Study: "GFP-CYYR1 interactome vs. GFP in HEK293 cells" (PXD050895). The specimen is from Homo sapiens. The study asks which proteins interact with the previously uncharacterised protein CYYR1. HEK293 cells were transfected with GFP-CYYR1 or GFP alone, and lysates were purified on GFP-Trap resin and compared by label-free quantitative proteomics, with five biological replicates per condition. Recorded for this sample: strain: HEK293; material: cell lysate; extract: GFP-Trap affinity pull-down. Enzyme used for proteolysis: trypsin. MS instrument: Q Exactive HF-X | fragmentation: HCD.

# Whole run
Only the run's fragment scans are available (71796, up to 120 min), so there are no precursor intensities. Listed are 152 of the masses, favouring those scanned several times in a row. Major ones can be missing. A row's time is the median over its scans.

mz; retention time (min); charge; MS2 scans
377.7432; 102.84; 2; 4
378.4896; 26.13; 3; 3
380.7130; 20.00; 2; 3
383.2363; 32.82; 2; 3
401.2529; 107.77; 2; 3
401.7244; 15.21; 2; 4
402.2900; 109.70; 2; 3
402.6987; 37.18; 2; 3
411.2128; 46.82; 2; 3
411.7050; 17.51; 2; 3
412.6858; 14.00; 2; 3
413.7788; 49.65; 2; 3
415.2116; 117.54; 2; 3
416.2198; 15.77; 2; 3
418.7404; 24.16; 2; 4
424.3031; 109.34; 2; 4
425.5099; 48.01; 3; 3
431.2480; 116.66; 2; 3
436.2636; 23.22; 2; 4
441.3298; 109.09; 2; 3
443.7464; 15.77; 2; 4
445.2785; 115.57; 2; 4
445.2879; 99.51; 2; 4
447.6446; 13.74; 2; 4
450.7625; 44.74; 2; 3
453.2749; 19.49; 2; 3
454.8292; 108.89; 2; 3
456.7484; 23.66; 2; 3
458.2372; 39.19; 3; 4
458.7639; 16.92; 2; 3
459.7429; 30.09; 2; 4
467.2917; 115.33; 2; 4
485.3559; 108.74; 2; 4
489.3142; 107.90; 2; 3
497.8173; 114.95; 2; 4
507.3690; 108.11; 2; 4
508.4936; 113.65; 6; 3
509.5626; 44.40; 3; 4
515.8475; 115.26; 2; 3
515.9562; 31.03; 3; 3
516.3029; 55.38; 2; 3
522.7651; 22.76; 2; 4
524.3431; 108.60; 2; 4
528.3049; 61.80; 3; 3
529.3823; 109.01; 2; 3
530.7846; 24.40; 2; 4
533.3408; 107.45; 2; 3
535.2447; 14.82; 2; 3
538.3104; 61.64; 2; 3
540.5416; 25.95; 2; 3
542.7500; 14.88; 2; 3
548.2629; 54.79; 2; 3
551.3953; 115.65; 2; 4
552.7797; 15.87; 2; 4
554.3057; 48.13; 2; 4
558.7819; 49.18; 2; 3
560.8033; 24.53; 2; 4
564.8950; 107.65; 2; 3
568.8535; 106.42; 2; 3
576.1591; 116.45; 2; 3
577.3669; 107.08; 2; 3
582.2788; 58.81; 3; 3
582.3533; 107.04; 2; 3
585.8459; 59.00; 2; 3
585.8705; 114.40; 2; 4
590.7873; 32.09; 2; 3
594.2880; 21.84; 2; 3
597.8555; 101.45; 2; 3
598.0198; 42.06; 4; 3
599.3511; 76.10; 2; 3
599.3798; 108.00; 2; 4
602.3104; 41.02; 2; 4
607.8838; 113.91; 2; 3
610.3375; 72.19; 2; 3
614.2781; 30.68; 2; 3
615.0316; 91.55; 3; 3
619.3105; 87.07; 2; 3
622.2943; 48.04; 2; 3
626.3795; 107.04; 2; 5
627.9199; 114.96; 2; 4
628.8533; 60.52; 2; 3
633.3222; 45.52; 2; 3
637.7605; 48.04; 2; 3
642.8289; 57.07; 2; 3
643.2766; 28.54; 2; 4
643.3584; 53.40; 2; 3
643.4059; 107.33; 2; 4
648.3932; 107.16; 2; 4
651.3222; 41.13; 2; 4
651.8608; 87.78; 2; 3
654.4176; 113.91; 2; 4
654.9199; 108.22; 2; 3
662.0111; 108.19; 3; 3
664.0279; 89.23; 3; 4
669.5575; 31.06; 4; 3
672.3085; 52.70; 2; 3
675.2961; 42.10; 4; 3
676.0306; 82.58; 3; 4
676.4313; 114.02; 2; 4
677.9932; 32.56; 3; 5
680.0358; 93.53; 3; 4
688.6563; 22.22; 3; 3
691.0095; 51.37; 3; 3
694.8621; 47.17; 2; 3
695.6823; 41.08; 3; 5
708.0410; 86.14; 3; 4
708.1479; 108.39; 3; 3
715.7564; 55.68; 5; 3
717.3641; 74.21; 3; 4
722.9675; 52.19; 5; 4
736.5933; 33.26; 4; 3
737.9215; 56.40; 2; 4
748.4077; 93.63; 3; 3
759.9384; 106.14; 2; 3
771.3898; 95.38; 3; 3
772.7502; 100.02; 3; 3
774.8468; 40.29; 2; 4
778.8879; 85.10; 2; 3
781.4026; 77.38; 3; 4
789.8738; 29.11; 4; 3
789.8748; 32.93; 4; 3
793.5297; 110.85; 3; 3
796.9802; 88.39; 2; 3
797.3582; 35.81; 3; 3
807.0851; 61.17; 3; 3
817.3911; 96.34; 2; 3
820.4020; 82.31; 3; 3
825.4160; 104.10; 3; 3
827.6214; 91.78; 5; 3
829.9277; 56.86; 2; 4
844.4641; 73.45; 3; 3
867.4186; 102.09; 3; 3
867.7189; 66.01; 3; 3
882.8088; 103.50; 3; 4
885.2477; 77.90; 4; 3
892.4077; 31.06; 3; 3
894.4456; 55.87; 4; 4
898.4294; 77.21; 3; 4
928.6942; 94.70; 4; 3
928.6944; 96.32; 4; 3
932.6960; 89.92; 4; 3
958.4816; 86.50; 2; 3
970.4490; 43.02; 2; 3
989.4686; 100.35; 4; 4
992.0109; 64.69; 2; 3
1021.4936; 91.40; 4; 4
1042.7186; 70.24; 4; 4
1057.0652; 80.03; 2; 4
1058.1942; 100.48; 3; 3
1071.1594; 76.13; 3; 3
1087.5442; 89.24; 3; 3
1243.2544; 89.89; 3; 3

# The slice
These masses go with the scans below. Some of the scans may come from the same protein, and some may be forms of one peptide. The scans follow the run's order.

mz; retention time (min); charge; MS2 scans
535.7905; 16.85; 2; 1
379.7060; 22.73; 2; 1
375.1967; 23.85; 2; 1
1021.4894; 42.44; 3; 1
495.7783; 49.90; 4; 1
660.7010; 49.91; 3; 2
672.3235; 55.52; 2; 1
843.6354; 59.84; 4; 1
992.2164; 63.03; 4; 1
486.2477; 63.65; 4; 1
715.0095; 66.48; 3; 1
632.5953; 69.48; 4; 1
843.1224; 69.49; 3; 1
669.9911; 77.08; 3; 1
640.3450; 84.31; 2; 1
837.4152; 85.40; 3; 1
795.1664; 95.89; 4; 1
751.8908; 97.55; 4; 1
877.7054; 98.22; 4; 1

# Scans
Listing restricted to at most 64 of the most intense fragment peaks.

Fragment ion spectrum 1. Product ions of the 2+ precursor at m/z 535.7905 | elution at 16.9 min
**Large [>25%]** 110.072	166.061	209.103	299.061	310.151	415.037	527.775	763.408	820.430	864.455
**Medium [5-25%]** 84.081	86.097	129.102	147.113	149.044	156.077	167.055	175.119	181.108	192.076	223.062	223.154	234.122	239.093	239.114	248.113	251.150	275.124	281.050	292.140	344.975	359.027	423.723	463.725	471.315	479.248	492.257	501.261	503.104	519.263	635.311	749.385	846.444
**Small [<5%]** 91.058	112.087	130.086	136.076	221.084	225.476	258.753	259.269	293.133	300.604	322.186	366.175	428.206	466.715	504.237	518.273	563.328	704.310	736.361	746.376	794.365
Possible sequences: {"IHAGEKPYR": "confident"}
Protein: Zinc finger protein 629 (ZNF629, Q9UEG4)
Peak identities:
175.119 y1
563.328 y4
749.385 y6
820.430 y7
479.248 y8^2
251.150 b2
322.186 b3
223.154 a2
84.081 K-NH3 immonium
86.097 L/I immonium
110.072 H immonium
112.087 R-NH3 immonium
136.076 Y immonium

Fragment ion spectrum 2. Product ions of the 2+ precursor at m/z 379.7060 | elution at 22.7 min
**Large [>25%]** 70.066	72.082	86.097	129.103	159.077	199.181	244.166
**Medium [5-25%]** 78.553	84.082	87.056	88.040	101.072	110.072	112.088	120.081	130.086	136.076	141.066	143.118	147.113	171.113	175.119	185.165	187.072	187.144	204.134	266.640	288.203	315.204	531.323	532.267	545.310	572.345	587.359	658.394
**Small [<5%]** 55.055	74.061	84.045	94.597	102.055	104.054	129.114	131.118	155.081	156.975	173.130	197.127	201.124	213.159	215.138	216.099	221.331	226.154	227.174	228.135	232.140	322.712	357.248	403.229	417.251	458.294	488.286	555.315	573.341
Possible sequences: {"DANTLPK": "confident"}
Protein: Arfaptin-1 (ARFIP1, P53367)
Peak identities:
147.113 y1
244.166 y2
357.248 y3
458.294 y4
572.345 y5
187.072 b2
129.103 y1-H2O
130.086 y1-NH3
226.154 y2-H2O
555.315 y5-NH3
88.040 a1
159.077 a2
70.066 P immonium
74.061 T immonium
84.082 K-NH3 immonium
86.097 L/I immonium
87.056 N immonium

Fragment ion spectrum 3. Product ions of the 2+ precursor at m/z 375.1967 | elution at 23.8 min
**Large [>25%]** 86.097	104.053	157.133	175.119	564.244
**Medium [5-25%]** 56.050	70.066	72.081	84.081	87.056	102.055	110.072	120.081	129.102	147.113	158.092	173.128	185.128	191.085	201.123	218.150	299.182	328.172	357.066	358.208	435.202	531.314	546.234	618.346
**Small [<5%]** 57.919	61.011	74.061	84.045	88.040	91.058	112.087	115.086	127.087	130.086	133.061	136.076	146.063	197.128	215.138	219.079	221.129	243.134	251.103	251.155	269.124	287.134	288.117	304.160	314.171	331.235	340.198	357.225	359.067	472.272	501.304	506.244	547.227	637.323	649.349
Possible sequences: {"MSAELAK": "probable"}
Protein: La-related protein 1 (LARP1, Q6PKG0)
Peak identities:
147.113 y1
218.150 y2
331.235 y3
531.314 y5
618.346 y6
219.079 b2
129.102 y1-H2O
130.086 y1-NH3
201.123 y2-NH3
191.085 a2
288.117 int(SAE)
314.171 int(AEL)
84.045 E-H2O immonium
84.081 K-NH3 immonium
86.097 L/I immonium
102.055 E immonium
104.053 M immonium

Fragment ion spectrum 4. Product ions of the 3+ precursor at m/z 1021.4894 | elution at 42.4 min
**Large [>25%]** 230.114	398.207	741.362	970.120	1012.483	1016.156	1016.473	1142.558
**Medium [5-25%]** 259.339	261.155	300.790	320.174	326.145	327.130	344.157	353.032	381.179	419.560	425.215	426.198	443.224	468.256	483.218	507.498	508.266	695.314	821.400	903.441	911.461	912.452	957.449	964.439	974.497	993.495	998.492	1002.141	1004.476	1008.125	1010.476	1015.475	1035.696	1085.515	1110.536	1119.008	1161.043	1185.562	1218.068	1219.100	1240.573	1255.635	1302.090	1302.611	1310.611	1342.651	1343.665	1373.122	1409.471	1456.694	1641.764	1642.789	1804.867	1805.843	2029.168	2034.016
Possible sequences: {"QTNVGQNTSVSAAYGQNSLGSSGLSQQHNK": "confident"}
Protein: Mastermind-like protein 1 (MAML1, Q92585)
Peak identities:
261.155 y2
398.207 y3
741.362 y6
911.461 y8
998.492 y9
1085.515 y10
1142.558 y11
1255.635 y12
1342.651 y13
1456.694 y14
1641.764 y16
821.400 y16^2
1804.867 y17
1110.536 y22^2
1161.043 y23^2
1218.068 y24^2
1310.611 y26^2
230.114 b2
344.157 b3
443.224 b4
381.179 y3-NH3
1302.090 y26-NH3^2
326.145 b3-H2O
327.130 b3-NH3
425.215 b4-H2O
426.198 b4-NH3
483.218 b5-NH3
1012.483 b10-NH3
1240.573 b13-H2O
1015.475 precursor-H2O^3
1343.665 y13 M+1

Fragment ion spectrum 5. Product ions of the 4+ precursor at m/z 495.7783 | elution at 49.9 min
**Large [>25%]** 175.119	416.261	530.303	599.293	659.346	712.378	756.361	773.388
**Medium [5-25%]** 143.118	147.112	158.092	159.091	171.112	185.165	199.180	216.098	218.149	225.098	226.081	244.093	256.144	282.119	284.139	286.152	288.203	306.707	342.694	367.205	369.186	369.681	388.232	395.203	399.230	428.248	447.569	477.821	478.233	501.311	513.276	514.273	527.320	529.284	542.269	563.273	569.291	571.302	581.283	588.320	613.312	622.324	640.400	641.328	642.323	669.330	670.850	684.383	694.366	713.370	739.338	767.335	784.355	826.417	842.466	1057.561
Possible sequences: {"VLKGEIPWSQELRPEAK": "probable"}
Protein: 3-phosphoinositide-dependent protein kinase 1 (PDPK1, O15530)
Peak identities:
147.112 y1
218.149 y2
842.466 y7
1057.561 y9
529.284 y9^2
622.324 y10^2
670.850 y11^2
447.569 y11^3
527.320 b5
640.400 b6
588.320 b15^3
613.312 y10-H2O^2
185.165 a2
159.091 W immonium
Probable co-eluting peptide: SHGLFGLNENQLR (3+), giving y1 175.119, b2 225.098, b3 282.119, y2 288.203, b4 395.203, y3 416.261, y4 530.303, b5 542.269, b6 599.293, y5 659.346, b7 712.378, y6 773.388, b8 826.417

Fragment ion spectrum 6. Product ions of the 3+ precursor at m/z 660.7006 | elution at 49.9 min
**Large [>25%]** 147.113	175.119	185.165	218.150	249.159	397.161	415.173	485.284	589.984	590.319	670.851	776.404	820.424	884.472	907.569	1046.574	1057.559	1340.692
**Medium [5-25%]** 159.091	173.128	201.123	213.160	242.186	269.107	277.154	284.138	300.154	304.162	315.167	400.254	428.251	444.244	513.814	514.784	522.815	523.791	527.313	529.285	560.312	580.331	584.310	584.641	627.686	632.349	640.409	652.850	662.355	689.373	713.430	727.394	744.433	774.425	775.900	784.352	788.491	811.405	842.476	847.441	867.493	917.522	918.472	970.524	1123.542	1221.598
Same neutral mass as scan 5, in a different charge state and at about the same time. Shared peaks include scan 5's b5, b6, y1, y2, y7, y9, y9^2 and y11^2.
Possible sequences: {"VLKGEIPWSQELRPEAK": "confident"}
Protein: 3-phosphoinositide-dependent protein kinase 1 (PDPK1, O15530)
Peak identities:
147.113 y1
218.150 y2
444.244 y4
713.430 y6
842.476 y7
970.524 y8
1057.559 y9
529.285 y9^2
1340.692 y11
670.851 y11^2
727.394 y12^2
820.424 y14^2
884.472 y15^2
589.984 y15^3
213.160 b2
527.313 b5
640.409 b6
201.123 y2-NH3
185.165 a2
300.154 int(GEI)
315.167 int(KGE)
428.251 int(LKGE)
159.091 W immonium
590.319 y15^3 M+1

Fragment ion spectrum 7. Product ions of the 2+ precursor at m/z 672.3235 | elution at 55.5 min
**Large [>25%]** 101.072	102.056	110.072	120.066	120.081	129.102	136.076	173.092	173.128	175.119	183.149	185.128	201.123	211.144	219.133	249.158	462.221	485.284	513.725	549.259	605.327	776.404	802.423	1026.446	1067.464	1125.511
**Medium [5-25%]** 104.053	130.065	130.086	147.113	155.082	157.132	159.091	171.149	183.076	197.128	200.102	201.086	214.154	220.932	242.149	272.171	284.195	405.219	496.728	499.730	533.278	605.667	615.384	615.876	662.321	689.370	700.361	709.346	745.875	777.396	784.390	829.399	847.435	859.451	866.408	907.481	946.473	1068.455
Possible sequences: {"PGHLQEGFGCVVT": "confident"}
Protein: SERPINE1 mRNA-binding protein 1 (SERBP1, Q8NC51)
Peak identities:
120.066 y1
219.133 y2
155.082 b2
405.219 b4
533.278 b5
662.321 b6
866.408 b8
462.221 b9^2
1026.446 b10
513.725 b10^2
1125.511 b11
102.056 y1-H2O
201.123 y2-H2O
101.072 Q immonium
110.072 H immonium
120.081 F immonium

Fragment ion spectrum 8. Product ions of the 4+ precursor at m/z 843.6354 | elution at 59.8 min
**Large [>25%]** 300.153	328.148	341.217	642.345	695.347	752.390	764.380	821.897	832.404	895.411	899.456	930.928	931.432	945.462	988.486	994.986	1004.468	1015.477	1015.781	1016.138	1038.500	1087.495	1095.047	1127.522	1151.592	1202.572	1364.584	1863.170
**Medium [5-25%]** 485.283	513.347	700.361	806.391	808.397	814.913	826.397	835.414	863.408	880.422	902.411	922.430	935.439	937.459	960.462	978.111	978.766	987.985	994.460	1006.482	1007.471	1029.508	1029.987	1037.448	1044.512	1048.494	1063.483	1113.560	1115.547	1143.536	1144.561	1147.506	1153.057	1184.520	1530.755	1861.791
Possible sequences: {"(ac)-ADVLDLHEAGGEDFAM(ox)DEDGDESIHKLKEK": "probable"}
Protein: RNA-binding protein 8A (RBM8A, Q9Y5S9)
Peak identities:
642.345 y11^2
764.380 y13^2
821.897 y14^2
895.411 y15^2
930.928 y16^2
1004.468 y17^2
1048.494 y28^3
328.148 b3
806.391 b7
935.439 b8
1006.482 b9
1063.483 b10
1364.584 b13
863.408 y15-CH4SO^2
922.430 y16-NH3^2
300.153 a3
931.432 y16^2 M+1

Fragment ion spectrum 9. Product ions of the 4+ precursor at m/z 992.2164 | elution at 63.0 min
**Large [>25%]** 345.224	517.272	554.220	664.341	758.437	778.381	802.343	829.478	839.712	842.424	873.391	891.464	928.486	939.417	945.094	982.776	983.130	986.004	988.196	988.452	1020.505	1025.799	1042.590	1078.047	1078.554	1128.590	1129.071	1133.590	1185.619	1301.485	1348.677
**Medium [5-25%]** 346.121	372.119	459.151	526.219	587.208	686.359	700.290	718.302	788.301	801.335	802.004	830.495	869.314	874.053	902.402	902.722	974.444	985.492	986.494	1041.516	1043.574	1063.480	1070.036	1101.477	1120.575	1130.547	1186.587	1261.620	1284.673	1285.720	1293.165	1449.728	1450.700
Possible sequences: {"SEEAHAEDSVMDHHFRKPANDITSQLEINFGDLGR": "probable"}
Protein: SERPINE1 mRNA-binding protein 1 (SERBP1, Q8NC51)
Peak identities:
345.224 y3
517.272 y5
664.341 y6
778.381 y7
891.464 y8
1020.505 y9
1133.590 y10
1348.677 y12
1449.728 y13
346.121 b3
554.220 b5
869.314 b8
1301.485 b12
788.301 b14^2
802.004 b21^3
839.712 b22^3
873.391 b23^3
902.402 b24^3
945.094 b25^3
982.776 b26^3
1025.799 b27^3
1063.480 b28^3
526.219 a5
802.343 b21^3 M+1

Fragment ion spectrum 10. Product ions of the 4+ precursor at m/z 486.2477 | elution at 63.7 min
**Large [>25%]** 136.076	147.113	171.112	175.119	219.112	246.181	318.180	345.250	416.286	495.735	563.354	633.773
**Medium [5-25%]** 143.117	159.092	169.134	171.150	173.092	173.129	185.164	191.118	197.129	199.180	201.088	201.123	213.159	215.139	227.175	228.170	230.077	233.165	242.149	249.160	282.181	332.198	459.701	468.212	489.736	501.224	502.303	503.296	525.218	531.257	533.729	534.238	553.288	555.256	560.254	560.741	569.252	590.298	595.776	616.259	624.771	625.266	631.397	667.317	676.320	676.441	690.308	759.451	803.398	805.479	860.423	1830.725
Possible sequences: {"EREKYDNMAELFAVVK": "confident"}
Protein: Vacuolar protein sorting-associated protein 28 homolog (VPS28, Q9UK41)
Peak identities:
147.113 y1
246.181 y2
345.250 y3
173.129 y3^2
416.286 y4
563.354 y5
282.181 y5^2
676.441 y6
805.479 y7
468.212 b7^2
533.729 b8^2
569.252 b9^2
633.773 b10^2
690.308 b11^2
228.170 y2-H2O
459.701 b7-NH3^2
525.218 b8-NH3^2
560.254 b9-H2O^2
560.741 b9-NH3^2
624.771 b10-H2O^2
625.266 b10-NH3^2
143.117 int(AV-CO)
171.112 int(AV)
173.092 int(AE-CO)
191.118 int(FA-CO)
201.088 int(AE)
219.112 int(FA)
230.077 int(DN)
318.180 int(FAV)
332.198 int(LFA)
136.076 Y immonium

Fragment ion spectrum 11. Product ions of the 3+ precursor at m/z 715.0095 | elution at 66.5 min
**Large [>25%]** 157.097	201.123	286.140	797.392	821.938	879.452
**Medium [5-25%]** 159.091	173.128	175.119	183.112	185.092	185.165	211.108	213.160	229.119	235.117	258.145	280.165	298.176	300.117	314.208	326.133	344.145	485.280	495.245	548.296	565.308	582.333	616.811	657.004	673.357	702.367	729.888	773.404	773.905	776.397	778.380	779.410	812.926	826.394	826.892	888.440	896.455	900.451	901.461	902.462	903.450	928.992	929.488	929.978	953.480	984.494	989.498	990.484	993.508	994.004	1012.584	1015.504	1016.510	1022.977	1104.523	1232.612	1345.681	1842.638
Possible sequences: {"VGTSFPHESTFGVGNFNAFK": "probable"}
Protein: Vasculin (GPBP1, Q86WP2)
Peak identities:
183.112 y3^2
797.392 y7
896.455 y8
953.480 y9
826.394 y15^2
157.097 b2
258.145 b3
826.892 y15^2 M+1
Probable co-eluting peptide: GVEVDPSLIKDTWHQVYR (3+), giving y1 175.119, b3 286.140, y4 565.308, y5 702.367, y6 888.440, y7 989.498, y8 1104.523, y9 1232.612

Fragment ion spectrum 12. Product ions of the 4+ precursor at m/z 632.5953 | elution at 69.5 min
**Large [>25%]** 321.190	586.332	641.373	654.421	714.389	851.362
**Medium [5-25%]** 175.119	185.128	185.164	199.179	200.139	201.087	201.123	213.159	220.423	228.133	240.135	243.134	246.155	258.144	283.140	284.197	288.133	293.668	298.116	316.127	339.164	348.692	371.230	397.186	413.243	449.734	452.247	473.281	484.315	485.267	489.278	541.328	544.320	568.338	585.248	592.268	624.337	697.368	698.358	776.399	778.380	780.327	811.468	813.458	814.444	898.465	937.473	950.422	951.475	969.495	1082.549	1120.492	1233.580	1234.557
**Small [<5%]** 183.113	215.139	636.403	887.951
Possible sequences: {"AVIEKIPEDDKPSFFGLPANIAR": "probable"}
Protein: Cytoplasmic dynein 2 heavy chain 1 (DYNC2H1, Q8NCM8)
Peak identities:
175.119 y1
246.155 y2
473.281 y4
544.320 y5
641.373 y6
321.190 y6^2
811.468 y8
937.473 y17^2
284.197 b3
413.243 b4
541.328 b5
654.421 b6
624.337 y6-NH3
636.403 b6-H2O
776.399 b14-H2O^2
283.140 int(PAN)
371.230 int(IEK)
484.315 int(IEKI)
585.248 int(PEDDK)

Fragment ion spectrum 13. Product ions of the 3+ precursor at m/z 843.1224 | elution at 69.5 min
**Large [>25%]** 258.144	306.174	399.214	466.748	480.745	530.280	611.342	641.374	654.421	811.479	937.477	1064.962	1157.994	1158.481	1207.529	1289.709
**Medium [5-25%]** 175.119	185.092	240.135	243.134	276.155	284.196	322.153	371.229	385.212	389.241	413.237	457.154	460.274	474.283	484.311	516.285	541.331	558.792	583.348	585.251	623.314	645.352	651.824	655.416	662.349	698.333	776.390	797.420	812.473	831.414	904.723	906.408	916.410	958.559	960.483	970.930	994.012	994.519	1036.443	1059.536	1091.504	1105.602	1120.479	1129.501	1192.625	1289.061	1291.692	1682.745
The same neutral mass as scan 12, in a different charge state and at about the same time. The peaks in common include that scan's b3, b4, b5, b6, y1, y6, y8 and y17^2.
Possible sequences: {"AVIEKIPEDDKPSFFGLPANIAR": "confident"}
Protein: Cytoplasmic dynein 2 heavy chain 1 (DYNC2H1, Q8NCM8)
Peak identities:
175.119 y1
641.374 y6
811.479 y8
958.559 y9
1105.602 y10
1192.625 y11
1289.709 y12
645.352 y12^2
937.477 y17^2
994.012 y18^2
284.196 b3
413.237 b4
541.331 b5
654.421 b6
371.229 int(IEK)
457.154 int(PEDD)
484.311 int(IEKI)
585.251 int(PEDDK)
994.519 y18^2 M+1

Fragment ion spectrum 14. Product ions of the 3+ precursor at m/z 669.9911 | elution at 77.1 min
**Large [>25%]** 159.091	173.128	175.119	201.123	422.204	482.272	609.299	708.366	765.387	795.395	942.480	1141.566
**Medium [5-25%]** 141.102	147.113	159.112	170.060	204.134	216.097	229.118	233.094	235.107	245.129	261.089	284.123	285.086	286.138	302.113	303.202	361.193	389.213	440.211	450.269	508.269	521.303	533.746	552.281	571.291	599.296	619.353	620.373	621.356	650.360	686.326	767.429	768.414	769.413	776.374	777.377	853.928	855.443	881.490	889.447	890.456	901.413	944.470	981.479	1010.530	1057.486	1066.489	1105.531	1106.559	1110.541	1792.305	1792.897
Possible sequences: {"WDPRLDPADFSVGYVDR": "confident"}
Protein: Leukocyte receptor cluster member 9 (LENG9, Q96B70)
Peak identities:
175.119 y1
389.213 y3
552.281 y4
609.299 y5
708.366 y6
795.395 y7
942.480 y8
1057.486 y9
853.928 y15^2
302.113 b2
1066.489 b9
533.746 b9^2
777.377 y7-H2O
284.123 int(DPA)
482.272 int(DPRL)
650.360 int(PRLDPA)
159.091 W immonium
Probable co-eluting peptide: MRDPVSSQYSSFLFWR (3+), giving y3 508.269, b5 599.296, b6 686.326, y5 768.414, b8 901.413

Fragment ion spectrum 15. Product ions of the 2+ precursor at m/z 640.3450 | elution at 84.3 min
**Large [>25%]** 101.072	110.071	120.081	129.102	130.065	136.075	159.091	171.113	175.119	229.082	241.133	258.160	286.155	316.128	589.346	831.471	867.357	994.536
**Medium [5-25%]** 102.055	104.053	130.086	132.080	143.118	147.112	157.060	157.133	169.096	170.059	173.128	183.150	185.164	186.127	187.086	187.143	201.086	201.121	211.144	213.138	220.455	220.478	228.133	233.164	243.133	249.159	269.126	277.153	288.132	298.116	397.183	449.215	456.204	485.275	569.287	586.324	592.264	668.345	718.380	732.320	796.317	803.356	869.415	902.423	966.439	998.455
Possible sequences: {"WVYLEPIFGR": "confident"}
Protein: Cytoplasmic dynein 2 heavy chain 1 (DYNC2H1, Q8NCM8)
Peak identities:
175.119 y1
589.346 y5
718.380 y6
831.471 y7
994.536 y8
286.155 b2
449.215 b3
258.160 a2
102.055 E immonium
120.081 F immonium
136.075 Y immonium
159.091 W immonium

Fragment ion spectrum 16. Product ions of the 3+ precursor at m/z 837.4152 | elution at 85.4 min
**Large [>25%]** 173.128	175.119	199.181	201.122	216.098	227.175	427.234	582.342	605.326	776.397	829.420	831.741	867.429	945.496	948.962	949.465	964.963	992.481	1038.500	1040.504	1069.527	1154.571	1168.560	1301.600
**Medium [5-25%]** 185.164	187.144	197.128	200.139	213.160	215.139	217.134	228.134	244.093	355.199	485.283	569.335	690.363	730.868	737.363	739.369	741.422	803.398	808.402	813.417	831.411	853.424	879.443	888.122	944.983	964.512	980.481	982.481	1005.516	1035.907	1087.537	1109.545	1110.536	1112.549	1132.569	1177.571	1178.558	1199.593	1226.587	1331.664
Possible sequences: {"RQIEYYFSVDNLERDFFLR": "probable"}
Protein: La-related protein 1 (LARP1, Q6PKG0)
Peak identities:
175.119 y1
582.342 y4
427.234 y6^2
605.326 y9^2
829.420 y13^2
992.481 y15^2
1177.571 y18^2
690.363 b5
853.424 b6
1087.537 b8
1301.600 b10
964.963 b15^2
1038.500 b16^2
1168.560 b18^2
964.512 y7-H2O
982.481 b7-H2O
1069.527 b8-H2O
831.411 precursor-H2O^3
831.741 precursor-NH3^3
200.139 int(NL-CO)
228.134 int(NL)

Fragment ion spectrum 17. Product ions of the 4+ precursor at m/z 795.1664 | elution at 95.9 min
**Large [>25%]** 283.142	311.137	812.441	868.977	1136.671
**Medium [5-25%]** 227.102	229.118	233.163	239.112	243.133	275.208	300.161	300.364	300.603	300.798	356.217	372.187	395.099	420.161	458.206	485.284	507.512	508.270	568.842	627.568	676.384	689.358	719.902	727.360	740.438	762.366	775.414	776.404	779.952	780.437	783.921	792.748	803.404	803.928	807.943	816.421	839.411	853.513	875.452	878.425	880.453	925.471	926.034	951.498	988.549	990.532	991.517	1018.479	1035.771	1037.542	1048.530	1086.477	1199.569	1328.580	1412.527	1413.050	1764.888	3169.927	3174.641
Possible sequences: {"FYFIGDDDLLEILGQSTNPSVIQSHLKK": "confident"}
Protein: Cytoplasmic dynein 2 heavy chain 1 (DYNC2H1, Q8NCM8)
Peak identities:
275.208 y2
740.438 y6
853.513 y7
1136.671 y10
568.842 y10^2
676.384 y12^2
719.902 y13^2
783.921 y14^2
812.441 y15^2
868.977 y16^2
311.137 b2
458.206 b3
1086.477 b9
1199.569 b10
1328.580 b11
775.414 y14-NH3^2
803.928 y15-NH3^2
283.142 a2
229.118 int(DL)
243.133 int(LE)
356.217 int(LLE)

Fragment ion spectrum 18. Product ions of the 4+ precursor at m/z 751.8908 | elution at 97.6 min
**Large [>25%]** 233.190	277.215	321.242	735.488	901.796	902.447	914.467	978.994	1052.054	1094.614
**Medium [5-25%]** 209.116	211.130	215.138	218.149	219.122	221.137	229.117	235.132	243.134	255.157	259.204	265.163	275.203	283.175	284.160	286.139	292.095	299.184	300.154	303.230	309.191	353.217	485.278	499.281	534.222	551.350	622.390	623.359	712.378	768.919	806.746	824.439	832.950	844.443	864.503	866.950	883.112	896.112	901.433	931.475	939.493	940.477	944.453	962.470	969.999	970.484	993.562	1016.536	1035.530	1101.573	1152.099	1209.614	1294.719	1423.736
Possible sequences: {"STLGDLDTVAGLEKELSNAKEELELMAK": "probable"}
Protein: Myomegalin (PDE4DIP, Q5VU43)
Peak identities:
218.149 y2
962.470 y8
866.950 y15^2
931.475 y16^2
1016.536 y18^2
1052.054 y19^2
1101.573 y20^2
1152.099 y21^2
1209.614 y22^2
806.746 y22^3
844.443 y23^3
901.796 y25^3
939.493 y26^3
902.447 b9
944.453 y8-H2O
978.994 y17-H2O^2
284.160 b3-H2O
286.139 int(LGD)
300.154 int(GLE)

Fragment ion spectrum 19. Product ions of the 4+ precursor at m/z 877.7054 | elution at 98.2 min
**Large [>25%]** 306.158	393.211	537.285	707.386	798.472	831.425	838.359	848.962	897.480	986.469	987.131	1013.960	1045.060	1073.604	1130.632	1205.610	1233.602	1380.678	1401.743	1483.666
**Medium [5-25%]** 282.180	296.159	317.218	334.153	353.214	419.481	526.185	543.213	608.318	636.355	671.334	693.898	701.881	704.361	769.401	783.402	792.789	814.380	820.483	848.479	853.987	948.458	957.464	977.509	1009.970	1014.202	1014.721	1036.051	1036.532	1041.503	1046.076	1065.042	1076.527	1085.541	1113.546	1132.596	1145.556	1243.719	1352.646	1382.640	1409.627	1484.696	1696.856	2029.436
Possible sequences: {"FLGVREEPFSAFCWDQPLAALGPGVLAVPQHR": "probable"}
Protein: Leukocyte receptor cluster member 9 (LENG9, Q96B70)
Peak identities:
537.285 y4
636.355 y5
707.386 y6
820.483 y7
1073.604 y10
1130.632 y11
1243.719 y12
798.472 y16^2
831.425 b7
1233.602 b11
1380.678 b12
1483.666 b13
853.987 y17-NH3^2
1145.556 b10-NH3
608.318 b11-H2O^2
282.180 int(PLA)
353.214 int(PLAA)

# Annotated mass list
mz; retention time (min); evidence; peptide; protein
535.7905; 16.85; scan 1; IHAGEKPYR; ZNF629
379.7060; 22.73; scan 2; DANTLPK; ARFIP1
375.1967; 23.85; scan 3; MSAELAK; LARP1
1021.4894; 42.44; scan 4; QTNVGQNTSVSAAYGQNSLGSSGLSQQHNK; MAML1
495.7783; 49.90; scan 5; VLKGEIPWSQELRPEAK; PDPK1
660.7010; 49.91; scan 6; VLKGEIPWSQELRPEAK; PDPK1
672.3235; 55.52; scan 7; PGHLQEGFGCVVT; SERBP1
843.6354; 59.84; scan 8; (ac)-ADVLDLHEAGGEDFAM(ox)DEDGDESIHKLKEK; RBM8A
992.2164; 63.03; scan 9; SEEAHAEDSVMDHHFRKPANDITSQLEINFGDLGR; SERBP1
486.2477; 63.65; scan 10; EREKYDNMAELFAVVK; VPS28
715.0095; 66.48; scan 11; VGTSFPHESTFGVGNFNAFK; GPBP1
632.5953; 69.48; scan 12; AVIEKIPEDDKPSFFGLPANIAR; DYNC2H1
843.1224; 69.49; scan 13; AVIEKIPEDDKPSFFGLPANIAR; DYNC2H1
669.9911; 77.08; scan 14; WDPRLDPADFSVGYVDR; LENG9
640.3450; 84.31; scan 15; WVYLEPIFGR; DYNC2H1
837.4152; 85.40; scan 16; RQIEYYFSVDNLERDFFLR; LARP1
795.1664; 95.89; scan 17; FYFIGDDDLLEILGQSTNPSVIQSHLKK; DYNC2H1
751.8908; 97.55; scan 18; STLGDLDTVAGLEKELSNAKEELELMAK; PDE4DIP
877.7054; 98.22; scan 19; FLGVREEPFSAFCWDQPLAALGPGVLAVPQHR; LENG9

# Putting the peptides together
- Scans 3 and 16: 2 peptides of La-related protein 1 (LARP1, Q6PKG0). These scans cover residues 409-427 and 671-677 of its 1096 residues.
- Scans 7 and 9: 2 peptides of SERPINE1 mRNA-binding protein 1 (SERBP1, Q8NC51). These scans cover residues 2-14 and 330-364 of its 408 residues.
- Scans 12, 13, 15 and 17: 3 peptides of Cytoplasmic dynein 2 heavy chain 1 (DYNC2H1, Q8NCM8). These scans cover residues 1349-1358, 1429-1456 and 3982-4004 of its 4307 residues.
- Scans 14 and 19: 2 peptides of Leukocyte receptor cluster member 9 (LENG9, Q96B70). These scans cover residues 98-146 of its 501 residues.